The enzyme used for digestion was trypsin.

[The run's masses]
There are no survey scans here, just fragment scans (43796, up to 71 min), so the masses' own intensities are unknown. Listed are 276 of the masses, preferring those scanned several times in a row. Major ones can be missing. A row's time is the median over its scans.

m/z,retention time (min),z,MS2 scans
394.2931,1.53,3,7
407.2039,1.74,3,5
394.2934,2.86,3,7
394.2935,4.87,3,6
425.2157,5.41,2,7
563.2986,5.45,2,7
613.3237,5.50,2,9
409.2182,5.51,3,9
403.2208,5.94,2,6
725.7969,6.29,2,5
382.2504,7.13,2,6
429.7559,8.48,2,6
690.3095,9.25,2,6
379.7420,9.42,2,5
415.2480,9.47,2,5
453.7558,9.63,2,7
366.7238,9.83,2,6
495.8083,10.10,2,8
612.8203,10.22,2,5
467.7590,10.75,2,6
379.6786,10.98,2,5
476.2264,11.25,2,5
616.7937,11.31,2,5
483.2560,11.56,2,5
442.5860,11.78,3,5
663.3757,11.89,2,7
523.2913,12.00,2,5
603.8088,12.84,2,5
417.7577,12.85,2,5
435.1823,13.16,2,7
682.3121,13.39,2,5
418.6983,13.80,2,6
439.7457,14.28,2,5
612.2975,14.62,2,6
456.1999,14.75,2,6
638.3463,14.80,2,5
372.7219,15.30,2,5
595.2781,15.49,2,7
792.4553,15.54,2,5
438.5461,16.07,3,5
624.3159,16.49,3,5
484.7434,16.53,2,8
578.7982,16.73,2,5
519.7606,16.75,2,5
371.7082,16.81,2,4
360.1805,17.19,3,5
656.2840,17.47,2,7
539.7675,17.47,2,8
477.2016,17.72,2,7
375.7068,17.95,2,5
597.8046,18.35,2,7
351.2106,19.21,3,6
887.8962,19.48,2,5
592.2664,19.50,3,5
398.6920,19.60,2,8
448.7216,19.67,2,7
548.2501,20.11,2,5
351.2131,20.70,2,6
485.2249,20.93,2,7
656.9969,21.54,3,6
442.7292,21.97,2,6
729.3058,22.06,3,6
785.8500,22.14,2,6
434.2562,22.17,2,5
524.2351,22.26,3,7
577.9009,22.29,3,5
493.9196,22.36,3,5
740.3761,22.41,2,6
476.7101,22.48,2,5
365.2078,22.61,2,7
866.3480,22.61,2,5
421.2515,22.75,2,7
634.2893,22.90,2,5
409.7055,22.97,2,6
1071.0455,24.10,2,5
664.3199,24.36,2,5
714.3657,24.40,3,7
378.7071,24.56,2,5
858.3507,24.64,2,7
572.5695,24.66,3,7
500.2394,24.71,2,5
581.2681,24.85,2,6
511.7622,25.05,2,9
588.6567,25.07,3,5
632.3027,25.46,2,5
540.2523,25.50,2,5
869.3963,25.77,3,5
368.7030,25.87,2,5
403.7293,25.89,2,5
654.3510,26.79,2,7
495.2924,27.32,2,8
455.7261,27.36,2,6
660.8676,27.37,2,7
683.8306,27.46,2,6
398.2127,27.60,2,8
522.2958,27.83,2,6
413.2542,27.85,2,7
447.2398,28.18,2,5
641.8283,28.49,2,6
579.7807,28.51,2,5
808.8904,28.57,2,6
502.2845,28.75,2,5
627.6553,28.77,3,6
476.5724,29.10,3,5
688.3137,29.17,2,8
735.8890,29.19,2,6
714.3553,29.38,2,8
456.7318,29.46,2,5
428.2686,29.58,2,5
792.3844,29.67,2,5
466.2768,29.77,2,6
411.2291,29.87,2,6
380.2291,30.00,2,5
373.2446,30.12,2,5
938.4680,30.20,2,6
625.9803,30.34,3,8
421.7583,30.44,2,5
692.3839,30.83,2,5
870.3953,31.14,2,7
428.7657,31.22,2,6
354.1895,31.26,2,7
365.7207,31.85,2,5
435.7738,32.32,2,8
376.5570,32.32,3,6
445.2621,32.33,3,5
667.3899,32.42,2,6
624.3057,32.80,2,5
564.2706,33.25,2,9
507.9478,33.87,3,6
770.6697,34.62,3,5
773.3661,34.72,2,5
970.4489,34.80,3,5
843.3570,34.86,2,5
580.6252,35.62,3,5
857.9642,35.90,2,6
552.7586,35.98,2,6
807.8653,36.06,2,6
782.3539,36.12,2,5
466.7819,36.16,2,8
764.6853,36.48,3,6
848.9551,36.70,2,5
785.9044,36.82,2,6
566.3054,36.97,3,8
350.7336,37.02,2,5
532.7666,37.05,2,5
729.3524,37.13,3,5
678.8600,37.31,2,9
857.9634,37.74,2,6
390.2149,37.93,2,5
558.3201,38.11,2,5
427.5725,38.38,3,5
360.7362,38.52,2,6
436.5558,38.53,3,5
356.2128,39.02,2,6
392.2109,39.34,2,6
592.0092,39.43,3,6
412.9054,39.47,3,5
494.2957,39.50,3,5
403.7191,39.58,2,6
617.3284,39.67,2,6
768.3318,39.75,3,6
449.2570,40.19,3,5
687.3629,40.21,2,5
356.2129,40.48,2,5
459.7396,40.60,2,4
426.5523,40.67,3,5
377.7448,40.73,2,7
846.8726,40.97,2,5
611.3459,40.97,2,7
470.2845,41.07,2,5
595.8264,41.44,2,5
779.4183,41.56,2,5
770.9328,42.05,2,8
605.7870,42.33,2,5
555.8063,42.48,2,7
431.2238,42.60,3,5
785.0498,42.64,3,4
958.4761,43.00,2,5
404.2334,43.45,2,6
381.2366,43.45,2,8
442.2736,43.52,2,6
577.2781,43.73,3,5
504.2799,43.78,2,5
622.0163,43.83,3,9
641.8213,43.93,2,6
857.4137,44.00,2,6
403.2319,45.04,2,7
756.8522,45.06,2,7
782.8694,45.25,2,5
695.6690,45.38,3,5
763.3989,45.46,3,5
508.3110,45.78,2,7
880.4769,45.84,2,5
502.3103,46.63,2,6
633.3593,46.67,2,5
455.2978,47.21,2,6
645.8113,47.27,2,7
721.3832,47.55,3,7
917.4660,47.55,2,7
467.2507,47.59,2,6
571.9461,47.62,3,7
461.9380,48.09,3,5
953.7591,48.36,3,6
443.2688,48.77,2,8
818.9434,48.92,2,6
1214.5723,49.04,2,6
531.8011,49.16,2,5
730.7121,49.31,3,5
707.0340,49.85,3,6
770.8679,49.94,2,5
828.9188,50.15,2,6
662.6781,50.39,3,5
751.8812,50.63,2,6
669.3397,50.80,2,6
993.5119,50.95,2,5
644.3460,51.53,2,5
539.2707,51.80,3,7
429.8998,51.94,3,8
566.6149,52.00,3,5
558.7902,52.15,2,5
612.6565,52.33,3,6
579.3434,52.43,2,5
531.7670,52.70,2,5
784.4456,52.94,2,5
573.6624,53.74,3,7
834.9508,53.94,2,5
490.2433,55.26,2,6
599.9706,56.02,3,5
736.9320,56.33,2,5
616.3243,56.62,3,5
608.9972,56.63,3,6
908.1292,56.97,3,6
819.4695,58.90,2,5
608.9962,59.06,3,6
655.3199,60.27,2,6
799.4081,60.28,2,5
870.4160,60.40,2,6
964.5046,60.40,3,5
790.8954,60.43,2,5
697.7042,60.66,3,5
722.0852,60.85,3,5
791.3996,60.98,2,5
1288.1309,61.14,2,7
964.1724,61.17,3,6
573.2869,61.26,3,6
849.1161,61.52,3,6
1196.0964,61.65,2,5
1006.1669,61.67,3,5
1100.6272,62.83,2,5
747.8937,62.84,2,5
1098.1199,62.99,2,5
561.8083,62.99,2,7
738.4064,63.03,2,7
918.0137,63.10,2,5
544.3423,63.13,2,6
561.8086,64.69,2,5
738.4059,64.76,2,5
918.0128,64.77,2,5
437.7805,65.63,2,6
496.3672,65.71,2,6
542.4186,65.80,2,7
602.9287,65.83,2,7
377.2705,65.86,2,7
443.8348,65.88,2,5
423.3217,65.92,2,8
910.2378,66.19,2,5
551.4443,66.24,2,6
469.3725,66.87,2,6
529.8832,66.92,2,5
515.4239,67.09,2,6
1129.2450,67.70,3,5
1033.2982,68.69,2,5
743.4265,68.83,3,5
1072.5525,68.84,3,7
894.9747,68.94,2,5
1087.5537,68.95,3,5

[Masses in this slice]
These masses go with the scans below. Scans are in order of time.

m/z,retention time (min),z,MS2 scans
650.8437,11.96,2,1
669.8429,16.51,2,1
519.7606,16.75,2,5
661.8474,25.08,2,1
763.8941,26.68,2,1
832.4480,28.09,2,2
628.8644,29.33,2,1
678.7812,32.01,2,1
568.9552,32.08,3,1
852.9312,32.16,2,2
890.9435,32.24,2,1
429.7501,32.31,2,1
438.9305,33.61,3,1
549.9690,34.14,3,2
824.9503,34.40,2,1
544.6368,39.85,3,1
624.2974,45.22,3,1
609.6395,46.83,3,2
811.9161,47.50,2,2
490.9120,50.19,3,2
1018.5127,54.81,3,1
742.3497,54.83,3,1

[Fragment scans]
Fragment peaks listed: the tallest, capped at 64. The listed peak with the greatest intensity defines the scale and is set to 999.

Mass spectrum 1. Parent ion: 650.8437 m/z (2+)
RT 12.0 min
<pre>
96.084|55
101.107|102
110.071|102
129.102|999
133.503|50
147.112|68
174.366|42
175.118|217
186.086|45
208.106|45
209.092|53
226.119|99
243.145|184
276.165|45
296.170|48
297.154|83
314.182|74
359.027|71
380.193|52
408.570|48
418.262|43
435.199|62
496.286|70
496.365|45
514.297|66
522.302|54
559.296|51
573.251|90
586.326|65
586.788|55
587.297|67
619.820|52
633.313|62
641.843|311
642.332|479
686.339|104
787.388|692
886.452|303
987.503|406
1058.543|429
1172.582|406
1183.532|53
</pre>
Call: KNATVTIC(+57.02)HTR 99%
Annotation: 787.388 y6; 642.332 parent-NH3²⁺; 1058.543 y9; 987.503 y8; 1172.582 y10; 641.843 parent-H2O²⁺; 886.452 y7; 175.118 y1; 243.145 b2; 686.339 y5; 110.071 Imm-H; 101.107 a1; 226.119 b2-NH3; 573.251 y4; 297.154 b3-NH3; 314.182 b3; 496.286 b5-H2O; 514.297 b5; 586.788 y10²⁺; 296.170 b3-H2O; 186.086 internal NA; 276.165 y2

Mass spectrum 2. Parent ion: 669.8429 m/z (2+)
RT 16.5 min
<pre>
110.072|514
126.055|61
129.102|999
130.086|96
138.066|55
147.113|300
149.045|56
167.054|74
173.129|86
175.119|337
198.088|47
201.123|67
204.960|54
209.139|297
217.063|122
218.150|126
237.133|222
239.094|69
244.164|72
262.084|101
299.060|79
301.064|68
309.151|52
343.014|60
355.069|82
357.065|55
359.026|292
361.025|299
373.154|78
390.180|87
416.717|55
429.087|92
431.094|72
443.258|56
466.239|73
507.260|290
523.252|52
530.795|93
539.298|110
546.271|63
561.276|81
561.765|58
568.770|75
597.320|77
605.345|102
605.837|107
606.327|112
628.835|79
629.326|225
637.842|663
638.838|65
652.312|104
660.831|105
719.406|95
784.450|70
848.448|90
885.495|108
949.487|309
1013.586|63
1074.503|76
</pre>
Call: M(+15.99)NKTELVAAM(+15.99)AK 99%
Annotation: 129.102 y1-H2O; 637.842 parent-CH4SO²⁺; 949.487 y9; 147.113 y1; 507.260 y5; 218.150 y2; 606.327 y6; 539.298 y10²⁺; 660.831 parent-H2O²⁺; 262.084 b2; 130.086 y1-NH3; 719.406 y7; 530.795 y10-NH3²⁺; 848.448 y8; 390.180 b3; 561.276 b10²⁺; 373.154 b3-NH3; 784.450 y8-CH4SO; 201.123 y2-NH3; 443.258 y5-CH4SO; 416.717 b7²⁺; 198.088 b2-CH4SO

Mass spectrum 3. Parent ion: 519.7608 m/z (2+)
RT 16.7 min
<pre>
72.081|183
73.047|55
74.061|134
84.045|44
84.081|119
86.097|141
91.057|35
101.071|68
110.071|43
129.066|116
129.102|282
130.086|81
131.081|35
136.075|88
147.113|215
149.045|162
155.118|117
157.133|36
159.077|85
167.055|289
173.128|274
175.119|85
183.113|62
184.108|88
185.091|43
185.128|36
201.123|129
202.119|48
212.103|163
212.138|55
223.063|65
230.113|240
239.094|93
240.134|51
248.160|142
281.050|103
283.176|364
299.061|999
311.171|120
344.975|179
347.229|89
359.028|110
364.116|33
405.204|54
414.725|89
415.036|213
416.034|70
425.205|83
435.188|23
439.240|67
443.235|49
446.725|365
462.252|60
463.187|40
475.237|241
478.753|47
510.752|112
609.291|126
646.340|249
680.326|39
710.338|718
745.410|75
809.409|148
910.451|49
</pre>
Call: AGTVTM(+15.99)DVTK 99%
Annotation: 710.338 y6; 446.725 y8-H2O²⁺; 129.102 y1-H2O; 646.340 y6-CH4SO; 475.237 y9-H2O²⁺; 230.113 b3; 147.113 y1; 72.081 Imm-V; 212.103 b3-H2O; 809.409 y7; 248.160 y2; 74.061 Imm-T; 609.291 y5; 311.171 b4-H2O; 84.081 Imm-K-NH3; 129.066 b2; 510.752 parent-H2O²⁺; 347.229 y3; 130.086 y1-NH3; 745.410 y7-CH4SO; 101.071 a2; 462.252 y4; 405.204 y7²⁺; 910.451 y8; 202.119 a3; 463.187 internal VTM(+15.99)D; 364.116 internal TM(+15.99)D

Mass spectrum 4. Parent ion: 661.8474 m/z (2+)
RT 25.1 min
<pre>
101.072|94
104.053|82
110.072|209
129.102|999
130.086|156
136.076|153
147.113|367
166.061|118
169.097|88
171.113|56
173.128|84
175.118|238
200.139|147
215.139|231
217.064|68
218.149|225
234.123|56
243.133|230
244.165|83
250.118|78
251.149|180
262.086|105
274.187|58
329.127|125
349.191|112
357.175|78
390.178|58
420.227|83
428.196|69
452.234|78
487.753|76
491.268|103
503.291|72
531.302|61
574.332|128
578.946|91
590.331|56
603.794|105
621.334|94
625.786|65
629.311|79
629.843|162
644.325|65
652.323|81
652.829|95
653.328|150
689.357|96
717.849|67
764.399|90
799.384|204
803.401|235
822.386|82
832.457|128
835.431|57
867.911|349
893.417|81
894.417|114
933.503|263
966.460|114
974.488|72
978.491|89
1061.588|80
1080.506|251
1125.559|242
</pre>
Relative to scan 2, this peptide measures about 15.99 Da lighter. The peaks in common include scan 2's b2, b3, y1 and y2. Moved by the same mass, divided by the ion's charge: scan 2's y5 to 491.268, y6 to 590.331, y8 to 832.457, y9 to 933.503, y10²⁺ to 531.302.
Call: M(+15.99)NKTELVAAMAK 99%
Annotation: 129.102 y1-H2O; 147.113 y1; 933.503 y9; 218.149 y2; 629.843 parent-CH4SO²⁺; 130.086 y1-NH3; 653.328 parent-NH3²⁺; 200.139 y2-H2O; 832.457 y8; 349.191 y3; 262.086 b2; 491.268 y5; 652.829 parent-H2O²⁺; 420.227 y4; 104.053 Imm-M; 1061.588 y10; 452.234 b8²⁺; 487.753 b9²⁺; 974.488 b9; 531.302 y10²⁺; 390.178 b3; 590.331 y6

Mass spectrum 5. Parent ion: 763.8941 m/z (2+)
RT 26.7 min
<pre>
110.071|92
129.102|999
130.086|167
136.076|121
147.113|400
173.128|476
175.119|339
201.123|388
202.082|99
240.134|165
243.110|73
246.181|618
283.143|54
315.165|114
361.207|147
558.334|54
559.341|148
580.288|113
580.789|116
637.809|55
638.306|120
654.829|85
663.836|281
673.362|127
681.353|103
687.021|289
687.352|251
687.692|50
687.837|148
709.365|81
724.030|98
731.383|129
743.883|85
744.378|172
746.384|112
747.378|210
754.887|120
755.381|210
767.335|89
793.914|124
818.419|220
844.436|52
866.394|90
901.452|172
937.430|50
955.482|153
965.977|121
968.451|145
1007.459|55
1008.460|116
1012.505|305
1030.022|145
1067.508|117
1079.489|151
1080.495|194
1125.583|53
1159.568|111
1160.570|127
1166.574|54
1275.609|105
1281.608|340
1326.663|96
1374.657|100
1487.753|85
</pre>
Call: TVSNLGHSGDVVDVK 99%
Annotation: 129.102 y1-H2O; 246.181 y2; 173.128 a2; 147.113 y1; 201.123 b2; 1281.608 b13; 1012.505 y10; 663.836 y13²⁺; 818.419 y8; 755.381 parent-NH3²⁺; 130.086 y1-NH3; 955.482 y9; 559.341 y5; 361.207 y3; 968.451 b10; 731.383 y7; 754.887 parent-H2O²⁺; 1067.508 b11; 315.165 internal SNL; 202.082 internal SN; 1326.663 y13; 110.071 Imm-H; 654.829 y13-H2O²⁺; 709.365 b7; 1166.574 b12; 1125.583 y11

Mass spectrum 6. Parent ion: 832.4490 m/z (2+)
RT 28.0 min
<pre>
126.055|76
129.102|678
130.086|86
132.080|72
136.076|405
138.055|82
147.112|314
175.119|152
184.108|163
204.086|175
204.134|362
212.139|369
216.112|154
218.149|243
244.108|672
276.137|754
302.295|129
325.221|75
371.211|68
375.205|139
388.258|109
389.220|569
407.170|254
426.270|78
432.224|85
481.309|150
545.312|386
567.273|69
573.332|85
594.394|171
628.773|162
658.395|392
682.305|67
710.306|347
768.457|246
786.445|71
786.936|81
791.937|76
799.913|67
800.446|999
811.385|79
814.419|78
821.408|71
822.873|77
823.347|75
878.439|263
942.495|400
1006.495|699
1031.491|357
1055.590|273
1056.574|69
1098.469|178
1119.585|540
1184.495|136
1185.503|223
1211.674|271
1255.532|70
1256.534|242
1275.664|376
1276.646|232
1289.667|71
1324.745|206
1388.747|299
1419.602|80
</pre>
Call: M(+15.99)KVGIIGAGTM(+15.99)GQGIAK 99%
Annotation: 800.446 parent-CH4SO²⁺; 276.137 b2; 1006.495 y11; 129.102 y1-H2O; 1119.585 y12; 942.495 y11-CH4SO; 658.395 b6; 545.312 b5; 212.139 b2-CH4SO; 147.112 y1; 1388.747 y15; 878.439 y9; 768.457 b8-H2O; 218.149 y2; 1276.646 b13; 1324.745 y15-CH4SO; 594.394 b6-CH4SO; 481.309 b5-CH4SO; 375.205 b3; 388.258 y4; 130.086 y1-NH3; 432.224 b4; 573.332 y6; 1289.667 y14; 786.445 b8; 821.408 y8

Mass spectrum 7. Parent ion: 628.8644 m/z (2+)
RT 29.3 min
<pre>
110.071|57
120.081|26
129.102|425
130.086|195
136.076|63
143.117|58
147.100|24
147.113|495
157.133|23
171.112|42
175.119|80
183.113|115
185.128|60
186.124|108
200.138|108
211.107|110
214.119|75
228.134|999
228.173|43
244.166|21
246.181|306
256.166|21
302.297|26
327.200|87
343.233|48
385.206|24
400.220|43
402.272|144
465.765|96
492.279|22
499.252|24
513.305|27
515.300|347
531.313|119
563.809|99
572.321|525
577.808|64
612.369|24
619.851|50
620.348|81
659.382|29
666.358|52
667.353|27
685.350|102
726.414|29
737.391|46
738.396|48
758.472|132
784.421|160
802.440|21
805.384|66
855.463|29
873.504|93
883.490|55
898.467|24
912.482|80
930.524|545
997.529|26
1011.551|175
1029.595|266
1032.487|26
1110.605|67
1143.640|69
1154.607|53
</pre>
Call: INVGDKVEGVVK 99%
Annotation: 228.134 b2; 930.524 y9; 572.321 y11²⁺; 147.113 y1; 129.102 y1-H2O; 515.300 y10²⁺; 246.181 y2; 1029.595 y10; 130.086 y1-NH3; 1011.551 b10; 402.272 y4; 758.472 y7; 531.313 y5; 211.107 b2-NH3; 186.124 internal NV-CO; 200.138 a2; 563.809 y11-NH3²⁺; 465.765 y9²⁺; 873.504 y8; 327.200 b3; 620.348 parent-NH3²⁺; 912.482 b9; 214.119 internal NV; 1143.640 y11; 1110.605 b11; 619.851 parent-H2O²⁺; 400.220 internal VGDK; 855.463 b8; 726.414 b7; 513.305 y5-H2O; 385.206 internal VEGV; 499.252 b5; 612.369 y6-H2O; 256.166 internal GVV

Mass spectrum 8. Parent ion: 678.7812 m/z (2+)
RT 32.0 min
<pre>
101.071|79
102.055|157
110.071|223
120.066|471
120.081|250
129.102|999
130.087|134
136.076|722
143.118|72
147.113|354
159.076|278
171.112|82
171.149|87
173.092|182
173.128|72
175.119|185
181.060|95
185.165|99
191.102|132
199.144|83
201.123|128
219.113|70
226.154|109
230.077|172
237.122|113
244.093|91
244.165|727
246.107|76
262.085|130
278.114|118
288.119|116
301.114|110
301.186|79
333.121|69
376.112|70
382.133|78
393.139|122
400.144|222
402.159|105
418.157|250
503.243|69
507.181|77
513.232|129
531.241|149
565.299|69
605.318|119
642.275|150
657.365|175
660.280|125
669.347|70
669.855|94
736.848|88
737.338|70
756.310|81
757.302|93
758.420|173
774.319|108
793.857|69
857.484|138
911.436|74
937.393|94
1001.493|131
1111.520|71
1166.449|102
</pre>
Call: TGSGDIENYNDAT 99%
Annotation: 136.076 Imm-Y; 120.066 y1; 159.076 b2; 418.157 b5; 400.144 b5-H2O; 173.092 y2-H2O; 102.055 y1-H2O; 642.275 b7-H2O; 531.241 b6; 191.102 y2; 513.232 b6-H2O; 660.280 b7; 393.139 internal YND; 288.119 y3-H2O; 301.114 internal NDA; 774.319 b8; 402.159 y4-H2O; 1166.449 b11; 937.393 b9; 757.302 b8-NH3; 756.310 b8-H2O; 507.181 internal NYND; 246.107 b3; 503.243 a6

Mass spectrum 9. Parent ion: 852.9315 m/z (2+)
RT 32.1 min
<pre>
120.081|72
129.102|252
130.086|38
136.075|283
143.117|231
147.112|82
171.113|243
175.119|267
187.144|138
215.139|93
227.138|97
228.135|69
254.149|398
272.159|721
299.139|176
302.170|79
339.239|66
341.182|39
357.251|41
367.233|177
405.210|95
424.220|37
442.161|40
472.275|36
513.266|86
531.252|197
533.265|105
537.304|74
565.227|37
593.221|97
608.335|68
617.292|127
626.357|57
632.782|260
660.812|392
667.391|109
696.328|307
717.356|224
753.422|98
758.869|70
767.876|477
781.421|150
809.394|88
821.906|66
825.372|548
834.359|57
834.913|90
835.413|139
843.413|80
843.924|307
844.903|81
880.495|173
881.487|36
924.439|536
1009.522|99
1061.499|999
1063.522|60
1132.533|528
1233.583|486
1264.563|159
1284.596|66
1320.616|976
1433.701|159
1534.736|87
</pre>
Call: GITISTAHVEYQTER 99%
Annotation: 1061.499 y8; 1320.616 y11; 272.159 b3; 825.372 y6; 924.439 y7; 1132.533 y9; 1233.583 y10; 767.876 y13²⁺; 254.149 b3-H2O; 660.812 y11²⁺; 696.328 y5; 843.924 parent-H2O²⁺; 136.075 Imm-Y; 175.119 y1; 171.113 b2; 143.117 a2; 717.356 y12²⁺; 531.252 y8²⁺; 367.233 b4-H2O; 880.495 b9; 1433.701 y12; 781.421 b8; 187.144 internal IT-CO; 617.292 y10²⁺; 533.265 y4; 1009.522 b10; 753.422 a8; 405.210 y3; 215.139 internal IT; 1534.736 y13; 302.170 internal TIS; 758.869 y13-H2O²⁺; 626.357 b7-H2O; 472.275 b5

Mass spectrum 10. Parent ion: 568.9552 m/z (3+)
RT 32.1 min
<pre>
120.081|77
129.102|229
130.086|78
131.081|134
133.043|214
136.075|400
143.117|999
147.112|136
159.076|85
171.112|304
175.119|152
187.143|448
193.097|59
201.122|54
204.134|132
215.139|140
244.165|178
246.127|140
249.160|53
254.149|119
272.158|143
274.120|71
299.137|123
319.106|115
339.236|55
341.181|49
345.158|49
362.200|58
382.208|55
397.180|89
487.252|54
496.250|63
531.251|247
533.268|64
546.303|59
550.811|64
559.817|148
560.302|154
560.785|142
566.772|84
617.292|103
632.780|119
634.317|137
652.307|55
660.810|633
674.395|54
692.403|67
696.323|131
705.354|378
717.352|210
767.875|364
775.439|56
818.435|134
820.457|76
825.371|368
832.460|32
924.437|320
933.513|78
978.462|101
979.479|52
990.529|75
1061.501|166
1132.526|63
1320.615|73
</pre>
The same neutral mass as scan 9, in a different charge state and at about the same time. Recurring here: scan 9's y8, y8²⁺, y9, y10²⁺, y11, y11²⁺, y12²⁺ and y13²⁺.
Call: GITISTAHVEYQTER 99%
Annotation: 143.117 a2; 660.810 y11²⁺; 187.143 internal IT-CO; 136.075 Imm-Y; 825.371 y6; 767.875 y13²⁺; 924.437 y7; 171.112 b2; 531.251 y8²⁺; 717.352 y12²⁺; 244.165 a3; 1061.501 y8; 175.119 y1; 272.158 b3; 215.139 internal IT; 696.323 y5; 254.149 b3-H2O; 617.292 y10²⁺; 397.180 internal STAH; 566.772 y9²⁺; 1320.615 y11; 533.268 y4; 1132.526 y9; 382.208 b8-H2O²⁺; 201.122 internal IS

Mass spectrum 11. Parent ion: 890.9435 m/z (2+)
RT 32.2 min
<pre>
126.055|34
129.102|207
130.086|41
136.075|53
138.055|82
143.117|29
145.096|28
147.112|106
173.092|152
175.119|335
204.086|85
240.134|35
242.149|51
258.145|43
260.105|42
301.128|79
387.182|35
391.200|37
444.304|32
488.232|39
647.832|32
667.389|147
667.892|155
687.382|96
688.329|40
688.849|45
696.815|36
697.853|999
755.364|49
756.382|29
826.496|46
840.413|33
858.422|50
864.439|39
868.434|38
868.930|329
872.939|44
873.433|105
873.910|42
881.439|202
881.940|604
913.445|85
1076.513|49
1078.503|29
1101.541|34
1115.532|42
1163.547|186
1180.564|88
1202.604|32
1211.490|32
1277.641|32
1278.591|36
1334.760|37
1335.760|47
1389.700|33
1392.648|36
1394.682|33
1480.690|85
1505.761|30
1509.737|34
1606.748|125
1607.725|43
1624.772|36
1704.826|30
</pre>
Call: TAVDTLSYNENEIRR 99%
Annotation: 697.853 y11²⁺; 881.940 parent-H2O²⁺; 175.119 y1; 1163.547 y9-NH3; 173.092 b2; 1606.748 b14; 687.382 y5; 1180.564 y9; 913.445 y7-NH3; 136.075 Imm-Y; 755.364 y12²⁺; 1076.513 y8-NH3; 688.849 y11-H2O²⁺; 488.232 b5; 387.182 b4; 1509.737 y12; 1394.682 y11; 840.413 y14²⁺; 444.304 y3; 145.096 a2

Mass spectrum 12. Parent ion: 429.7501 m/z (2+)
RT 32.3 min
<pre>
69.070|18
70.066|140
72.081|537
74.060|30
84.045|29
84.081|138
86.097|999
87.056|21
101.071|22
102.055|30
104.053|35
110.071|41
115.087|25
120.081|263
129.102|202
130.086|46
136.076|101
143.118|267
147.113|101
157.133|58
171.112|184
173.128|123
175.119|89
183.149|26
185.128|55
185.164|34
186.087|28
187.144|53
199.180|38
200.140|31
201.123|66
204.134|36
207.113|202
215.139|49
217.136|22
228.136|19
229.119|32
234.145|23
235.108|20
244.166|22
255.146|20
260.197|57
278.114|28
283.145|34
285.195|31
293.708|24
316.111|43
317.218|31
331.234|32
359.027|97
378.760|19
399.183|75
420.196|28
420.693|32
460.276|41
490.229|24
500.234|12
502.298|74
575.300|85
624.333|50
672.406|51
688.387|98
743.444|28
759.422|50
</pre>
Call: VAIDEALK 99%
Annotation: 86.097 Imm-L/I; 72.081 Imm-V; 143.118 a2; 129.102 y1-H2O; 171.112 b2; 84.081 Imm-K-NH3; 147.113 y1; 688.387 y6; 575.300 y5; 201.123 internal ID-CO; 157.133 internal AI-CO; 260.197 y2; 185.128 internal AI; 759.422 y7; 130.086 y1-NH3; 316.111 internal DEA; 460.276 y4; 331.234 y3; 229.119 internal ID; 102.055 Imm-E; 84.045 Imm-E-H2O

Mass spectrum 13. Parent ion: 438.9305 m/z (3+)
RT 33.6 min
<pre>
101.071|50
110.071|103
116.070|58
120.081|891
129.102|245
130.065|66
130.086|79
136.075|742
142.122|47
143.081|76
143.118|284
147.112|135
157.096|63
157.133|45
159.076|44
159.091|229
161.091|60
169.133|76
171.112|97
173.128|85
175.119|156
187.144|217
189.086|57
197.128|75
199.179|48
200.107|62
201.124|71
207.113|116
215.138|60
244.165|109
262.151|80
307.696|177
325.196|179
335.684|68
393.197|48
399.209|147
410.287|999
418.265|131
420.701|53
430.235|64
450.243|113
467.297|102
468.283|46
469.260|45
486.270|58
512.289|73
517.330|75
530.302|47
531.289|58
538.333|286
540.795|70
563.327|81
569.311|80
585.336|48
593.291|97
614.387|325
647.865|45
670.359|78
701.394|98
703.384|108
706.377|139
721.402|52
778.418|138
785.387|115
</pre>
Call: KGPLAAYPVTGIK 99%
Annotation: 136.075 Imm-Y; 614.387 y6; 538.333 b6; 129.102 y1-H2O; 307.696 y6²⁺; 147.112 y1; 418.265 y4; 467.297 b5; 701.394 b7; 130.086 y1-NH3; 517.330 y5; 201.124 y4-NH3²⁺; 468.283 internal PVTGI

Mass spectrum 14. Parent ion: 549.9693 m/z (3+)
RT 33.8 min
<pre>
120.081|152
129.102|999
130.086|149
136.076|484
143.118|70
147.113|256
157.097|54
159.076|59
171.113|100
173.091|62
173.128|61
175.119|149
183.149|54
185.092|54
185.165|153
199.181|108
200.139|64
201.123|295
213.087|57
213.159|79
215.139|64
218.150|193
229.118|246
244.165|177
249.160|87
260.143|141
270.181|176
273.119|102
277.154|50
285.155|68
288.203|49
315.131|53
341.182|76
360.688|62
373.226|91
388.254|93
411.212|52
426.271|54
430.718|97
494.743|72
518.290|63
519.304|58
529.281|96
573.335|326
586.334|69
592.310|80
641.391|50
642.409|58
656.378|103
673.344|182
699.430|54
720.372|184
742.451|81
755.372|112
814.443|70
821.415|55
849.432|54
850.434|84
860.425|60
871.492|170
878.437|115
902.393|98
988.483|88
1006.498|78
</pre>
Against scan 6, this peptide measures about 16.00 Da lighter. The peaks in common include scan 6's y1, y2, y4, y6, y8, y9 and y11. Moved by the same mass: scan 6's b2 to 260.143, b6 to 642.409.
Call: MKVGIIGAGTM(+15.99)GQGIAK 99%
Annotation: 129.102 y1-H2O; 573.335 y6; 201.123 y2-NH3; 147.113 y1; 218.150 y2; 720.372 y7; 270.181 internal VGI; 130.086 y1-NH3; 260.143 b2; 878.437 y9; 430.718 y9-H2O²⁺; 529.281 b11-H2O²⁺; 388.254 y4; 988.483 y11-H2O; 1006.498 y11; 494.743 y11-H2O²⁺; 814.443 y9-CH4SO; 200.139 y2-H2O; 360.688 y7²⁺; 860.425 y9-H2O; 642.409 b6; 821.415 y8; 699.430 b7; 411.212 y8²⁺

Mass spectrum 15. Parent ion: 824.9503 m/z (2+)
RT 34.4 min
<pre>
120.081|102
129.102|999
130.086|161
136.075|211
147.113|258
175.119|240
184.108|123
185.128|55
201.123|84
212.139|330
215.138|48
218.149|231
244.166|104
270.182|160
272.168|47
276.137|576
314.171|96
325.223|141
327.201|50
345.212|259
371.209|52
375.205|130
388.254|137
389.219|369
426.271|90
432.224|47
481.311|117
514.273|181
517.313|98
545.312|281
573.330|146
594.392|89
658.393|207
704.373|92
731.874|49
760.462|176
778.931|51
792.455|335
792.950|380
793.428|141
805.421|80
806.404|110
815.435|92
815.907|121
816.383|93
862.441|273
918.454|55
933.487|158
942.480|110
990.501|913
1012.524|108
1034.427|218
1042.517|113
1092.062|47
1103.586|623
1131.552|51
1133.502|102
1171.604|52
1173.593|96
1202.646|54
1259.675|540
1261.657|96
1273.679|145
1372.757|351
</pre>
Call: M(+15.99)KVGIIGAGTMGQGIAK at M+1 99%
Annotation: 129.102 y1-H2O; 990.501 y11; 1103.586 y12; 276.137 b2; 1372.757 y15; 212.139 b2-CH4SO; 545.312 b5; 862.441 y9; 147.113 y1; 218.149 y2; 658.393 b6; 130.086 y1-NH3; 270.182 internal VGI; 933.487 y10; 573.330 y6; 1273.679 y14; 388.254 y4; 375.205 b3; 481.311 b5-CH4SO; 517.313 a5; 815.435 parent-H2O²⁺; 704.373 y7; 594.392 b6-CH4SO; 201.123 y2-NH3; 805.421 y8; 185.128 internal IA; 432.224 b4

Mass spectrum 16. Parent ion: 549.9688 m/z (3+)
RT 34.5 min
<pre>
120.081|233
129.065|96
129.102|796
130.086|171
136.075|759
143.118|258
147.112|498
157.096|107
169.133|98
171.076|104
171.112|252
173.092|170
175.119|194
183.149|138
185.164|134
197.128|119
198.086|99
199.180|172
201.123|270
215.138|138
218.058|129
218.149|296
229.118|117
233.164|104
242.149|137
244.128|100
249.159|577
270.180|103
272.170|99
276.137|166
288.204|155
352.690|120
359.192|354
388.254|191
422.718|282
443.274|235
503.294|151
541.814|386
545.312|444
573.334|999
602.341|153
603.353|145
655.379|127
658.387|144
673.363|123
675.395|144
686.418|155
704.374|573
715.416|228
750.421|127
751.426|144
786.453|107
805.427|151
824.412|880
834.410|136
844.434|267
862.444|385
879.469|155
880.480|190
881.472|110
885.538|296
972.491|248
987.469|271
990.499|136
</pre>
Same precursor as scan 14. A modification may sit on another residue here, which would move the fragments between the two sites. Shared peaks include that scan's y1, y2, y4 and y6.
Call: M(+15.99)KVGIIGAGTMGQGIAK 99%
Annotation: 573.334 y6; 129.102 y1-H2O; 704.374 y7; 147.112 y1; 545.312 b5; 862.444 y9; 218.149 y2; 422.718 y9-H2O²⁺; 201.123 y2-NH3; 844.434 y9-H2O; 972.491 y11-H2O; 715.416 b7; 388.254 y4; 130.086 y1-NH3; 276.137 b2; 805.427 y8; 242.149 internal IGA; 990.499 y11; 352.690 y7²⁺; 786.453 b8; 270.180 internal VGI

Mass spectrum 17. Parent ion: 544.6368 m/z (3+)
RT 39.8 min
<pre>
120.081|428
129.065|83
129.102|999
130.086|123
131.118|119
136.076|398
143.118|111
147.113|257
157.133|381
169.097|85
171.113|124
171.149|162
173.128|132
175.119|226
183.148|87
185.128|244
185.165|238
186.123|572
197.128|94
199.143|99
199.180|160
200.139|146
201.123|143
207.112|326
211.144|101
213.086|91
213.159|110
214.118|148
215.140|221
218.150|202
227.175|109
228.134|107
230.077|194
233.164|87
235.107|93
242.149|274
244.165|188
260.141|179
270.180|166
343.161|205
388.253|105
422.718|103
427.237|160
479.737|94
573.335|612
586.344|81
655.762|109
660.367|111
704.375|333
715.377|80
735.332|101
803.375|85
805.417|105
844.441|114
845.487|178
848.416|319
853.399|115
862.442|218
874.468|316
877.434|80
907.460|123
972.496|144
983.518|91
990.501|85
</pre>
Against scan 16, this peptide measures about 16.00 Da lighter. Recurring here: scan 16's y1, y2, y4, y6, y7, y8, y9 and y11. Shifted by that mass: that scan's b2 to 260.141.
Call: MKVGIIGAGTMGQGIAK 99%
Annotation: 129.102 y1-H2O; 573.335 y6; 704.375 y7; 242.149 internal IGA; 147.113 y1; 862.442 y9; 218.150 y2; 260.141 b2; 270.180 internal VGI; 200.139 y2-H2O; 972.496 y11-H2O; 201.123 y2-NH3; 130.086 y1-NH3; 844.441 y9-H2O; 805.417 y8; 388.253 y4; 422.718 y9-H2O²⁺; 990.501 y11

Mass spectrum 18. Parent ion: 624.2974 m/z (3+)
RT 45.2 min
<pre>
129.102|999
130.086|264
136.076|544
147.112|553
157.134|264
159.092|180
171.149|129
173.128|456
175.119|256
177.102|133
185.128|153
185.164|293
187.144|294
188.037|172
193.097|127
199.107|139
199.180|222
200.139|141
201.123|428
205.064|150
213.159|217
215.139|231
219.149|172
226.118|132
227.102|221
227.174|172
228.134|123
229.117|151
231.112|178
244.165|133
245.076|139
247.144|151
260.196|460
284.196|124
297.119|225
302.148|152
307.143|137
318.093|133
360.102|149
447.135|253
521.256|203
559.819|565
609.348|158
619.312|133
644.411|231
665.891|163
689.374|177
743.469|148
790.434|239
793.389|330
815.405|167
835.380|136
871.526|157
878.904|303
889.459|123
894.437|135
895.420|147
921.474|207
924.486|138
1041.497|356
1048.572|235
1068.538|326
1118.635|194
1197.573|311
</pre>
Call: ISDDEIEFMTGEKDIK at M+1 99%
Annotation: 129.102 y1-H2O; 147.112 y1; 260.196 y2; 173.128 a2; 201.123 b2; 1068.538 y9; 1197.573 y10; 878.904 y15²⁺; 130.086 y1-NH3; 447.135 internal SDDE; 790.434 y7; 921.474 y8; 689.374 y6; 360.102 internal DDE; 835.380 y14²⁺; 318.093 internal SDD

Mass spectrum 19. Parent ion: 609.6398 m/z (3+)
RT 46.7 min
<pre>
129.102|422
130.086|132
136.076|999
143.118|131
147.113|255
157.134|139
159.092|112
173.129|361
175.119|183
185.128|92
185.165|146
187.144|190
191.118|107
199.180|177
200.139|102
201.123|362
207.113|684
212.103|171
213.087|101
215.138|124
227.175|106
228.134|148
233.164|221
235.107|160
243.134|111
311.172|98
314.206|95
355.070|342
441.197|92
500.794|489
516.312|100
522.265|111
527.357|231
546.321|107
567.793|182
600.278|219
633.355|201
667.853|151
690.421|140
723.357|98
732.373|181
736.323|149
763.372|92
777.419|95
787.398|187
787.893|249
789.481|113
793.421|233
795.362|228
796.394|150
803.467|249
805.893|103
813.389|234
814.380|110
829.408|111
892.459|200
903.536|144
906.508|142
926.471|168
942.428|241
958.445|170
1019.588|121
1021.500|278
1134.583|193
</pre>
Call: AYQETVLEDMETLRK at M+1 99%
Annotation: 136.076 Imm-Y; 207.113 a2; 129.102 y1-H2O; 1021.500 y8; 147.113 y1; 787.893 y13-NH3²⁺; 892.459 y7; 1134.583 y9; 787.398 b7-H2O; 567.793 y9²⁺; 732.373 y12²⁺; 235.107 b2; 667.853 y11²⁺; 796.394 y13²⁺; 130.086 y1-NH3; 200.139 y3-NH3²⁺; 777.419 y6; 314.206 internal TVL

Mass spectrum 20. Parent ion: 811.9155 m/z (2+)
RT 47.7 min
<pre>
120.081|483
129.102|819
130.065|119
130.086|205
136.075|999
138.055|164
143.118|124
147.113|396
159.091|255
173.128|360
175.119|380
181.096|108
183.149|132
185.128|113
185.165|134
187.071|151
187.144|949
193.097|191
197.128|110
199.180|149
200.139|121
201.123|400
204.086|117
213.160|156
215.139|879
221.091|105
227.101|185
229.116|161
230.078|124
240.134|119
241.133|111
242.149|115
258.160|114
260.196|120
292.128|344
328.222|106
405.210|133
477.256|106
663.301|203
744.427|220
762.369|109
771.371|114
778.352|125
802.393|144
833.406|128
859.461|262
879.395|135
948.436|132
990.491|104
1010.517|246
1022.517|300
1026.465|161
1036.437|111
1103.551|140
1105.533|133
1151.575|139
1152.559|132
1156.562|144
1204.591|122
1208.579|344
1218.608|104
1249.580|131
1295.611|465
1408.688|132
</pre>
Call: TLLSGEYDGENAIIK 99%
Annotation: 136.075 Imm-Y; 187.144 a2; 215.139 b2; 129.102 y1-H2O; 1295.611 y12; 201.123 internal LS; 147.113 y1; 173.128 internal LS-CO; 1208.579 y11; 1022.517 y9; 859.461 y8; 744.427 y7; 130.086 y1-NH3; 187.071 internal GE; 1151.575 y10; 879.395 b8; 1408.688 y13; 260.196 y2; 185.128 internal AI; 197.128 b2-H2O; 328.222 b3

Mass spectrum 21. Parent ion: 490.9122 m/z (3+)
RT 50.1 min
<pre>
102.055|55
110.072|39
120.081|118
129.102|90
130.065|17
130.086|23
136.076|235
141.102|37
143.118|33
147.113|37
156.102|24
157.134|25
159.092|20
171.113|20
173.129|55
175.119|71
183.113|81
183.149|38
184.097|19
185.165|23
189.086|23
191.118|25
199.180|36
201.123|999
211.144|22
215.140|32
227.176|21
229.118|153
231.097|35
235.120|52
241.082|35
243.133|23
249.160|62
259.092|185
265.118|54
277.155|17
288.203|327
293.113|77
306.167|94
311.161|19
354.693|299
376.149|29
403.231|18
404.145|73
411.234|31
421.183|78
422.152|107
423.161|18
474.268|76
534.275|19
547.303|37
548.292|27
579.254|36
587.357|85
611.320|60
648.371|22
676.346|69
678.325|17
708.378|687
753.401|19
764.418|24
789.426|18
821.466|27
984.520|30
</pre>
Call: DLEEYIPHADLR 99%
Annotation: 201.123 a2; 708.378 y6; 288.203 y2; 354.693 y6²⁺; 136.076 Imm-Y; 259.092 internal EE; 229.118 b2; 422.152 internal EEY; 306.167 y5²⁺; 421.183 internal PHAD; 293.113 internal EY; 474.268 y4; 404.145 internal EEY-H2O; 175.119 y1; 249.160 internal YI-CO; 611.320 y5; 102.055 Imm-E; 265.118 internal EY-CO; 235.120 internal PH; 110.072 Imm-H; 183.149 internal IP-CO; 231.097 internal EE-CO; 241.082 internal EE-H2O; 215.140 internal LE-CO; 411.234 y7²⁺; 984.520 y8; 821.466 y7; 243.133 internal LE; 211.144 internal IP; 403.231 y3; 277.155 internal YI

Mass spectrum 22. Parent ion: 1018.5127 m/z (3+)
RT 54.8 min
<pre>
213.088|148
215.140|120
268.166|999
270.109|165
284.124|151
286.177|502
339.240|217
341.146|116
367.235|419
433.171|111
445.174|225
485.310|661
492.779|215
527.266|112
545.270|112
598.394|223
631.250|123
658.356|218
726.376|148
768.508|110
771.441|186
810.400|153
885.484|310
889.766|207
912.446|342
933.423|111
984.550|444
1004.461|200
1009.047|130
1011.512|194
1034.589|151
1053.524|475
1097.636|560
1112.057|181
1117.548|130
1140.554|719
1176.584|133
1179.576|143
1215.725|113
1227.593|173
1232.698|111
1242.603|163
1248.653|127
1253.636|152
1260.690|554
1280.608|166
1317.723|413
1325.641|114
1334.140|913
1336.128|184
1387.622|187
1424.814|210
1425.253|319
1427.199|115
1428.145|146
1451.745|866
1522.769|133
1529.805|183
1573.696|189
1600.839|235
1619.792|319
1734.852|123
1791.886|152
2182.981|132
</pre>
Call: VVSVPSMEWFEEQDAEYKEAVLPAAVK at M+2 90%
Annotation: 268.166 b3-H2O; 1334.140 y23²⁺; 485.310 y5; 286.177 b3; 367.235 b4-H2O; 445.174 internal PSME; 598.394 y6; 1112.057 y19²⁺; 1176.584 y20²⁺; 1427.199 y25²⁺

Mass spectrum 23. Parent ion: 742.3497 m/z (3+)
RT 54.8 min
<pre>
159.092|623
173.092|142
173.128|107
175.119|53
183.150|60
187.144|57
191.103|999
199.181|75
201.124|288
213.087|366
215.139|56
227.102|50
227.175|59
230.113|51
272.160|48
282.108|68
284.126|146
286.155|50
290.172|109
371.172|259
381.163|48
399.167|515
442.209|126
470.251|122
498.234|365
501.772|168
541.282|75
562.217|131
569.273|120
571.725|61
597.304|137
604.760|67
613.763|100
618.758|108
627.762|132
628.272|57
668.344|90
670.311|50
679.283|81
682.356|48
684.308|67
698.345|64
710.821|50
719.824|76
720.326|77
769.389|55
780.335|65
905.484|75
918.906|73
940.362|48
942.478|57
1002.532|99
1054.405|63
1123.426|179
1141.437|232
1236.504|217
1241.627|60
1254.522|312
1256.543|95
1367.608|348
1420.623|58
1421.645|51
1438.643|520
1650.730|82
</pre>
Call: SGSFYHTC(+57.02)GGSLIAPDWVVTA 99%
Annotation: 191.103 y2; 159.092 Imm-W; 1438.643 b14; 399.167 internal PDW; 213.087 internal PD; 498.234 internal PDWV; 1367.608 b13; 1254.522 b12; 201.124 internal SL; 1141.437 b11; 1236.504 b12-H2O; 1123.426 b11-H2O; 284.126 internal APD; 173.092 y2-H2O; 597.304 internal PDWVV; 627.762 b12²⁺; 562.217 b11-H2O²⁺; 290.172 y3; 618.758 b12-H2O²⁺; 173.128 internal SL-CO; 1650.730 b16; 679.283 b6; 720.326 b14²⁺ M+1; 719.824 b14²⁺; 199.181 internal LI-CO; 918.906 b17²⁺; 684.308 b13²⁺; 780.335 b7; 1054.405 b10; 227.175 internal LI; 1420.623 b14-H2O; 769.389 y7-H2O; 286.155 internal WV; 710.821 b14-H2O²⁺; 940.362 b8; 272.160 y3-H2O

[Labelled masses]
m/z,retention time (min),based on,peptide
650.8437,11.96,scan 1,KNATVTIC(+57.02)HTR
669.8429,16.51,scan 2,M(+15.99)NKTELVAAM(+15.99)AK
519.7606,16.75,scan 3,AGTVTM(+15.99)DVTK
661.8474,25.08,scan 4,M(+15.99)NKTELVAAMAK
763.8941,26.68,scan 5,TVSNLGHSGDVVDVK
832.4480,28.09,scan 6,M(+15.99)KVGIIGAGTM(+15.99)GQGIAK
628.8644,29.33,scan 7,INVGDKVEGVVK
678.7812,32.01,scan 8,TGSGDIENYNDAT
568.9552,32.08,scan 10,GITISTAHVEYQTER
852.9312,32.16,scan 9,GITISTAHVEYQTER
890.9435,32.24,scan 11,TAVDTLSYNENEIRR
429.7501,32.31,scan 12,VAIDEALK
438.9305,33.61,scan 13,KGPLAAYPVTGIK
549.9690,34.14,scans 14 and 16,M(+15.99)KVGIIGAGTMGQGIAK
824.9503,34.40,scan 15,M(+15.99)KVGIIGAGTMGQGIAK at M+1
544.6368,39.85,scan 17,MKVGIIGAGTMGQGIAK
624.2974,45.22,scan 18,ISDDEIEFMTGEKDIK at M+1
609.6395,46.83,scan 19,AYQETVLEDMETLRK at M+1
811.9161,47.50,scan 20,TLLSGEYDGENAIIK
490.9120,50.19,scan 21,DLEEYIPHADLR
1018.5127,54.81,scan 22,VVSVPSMEWFEEQDAEYKEAVLPAAVK at M+2
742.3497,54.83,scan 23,SGSFYHTC(+57.02)GGSLIAPDWVVTA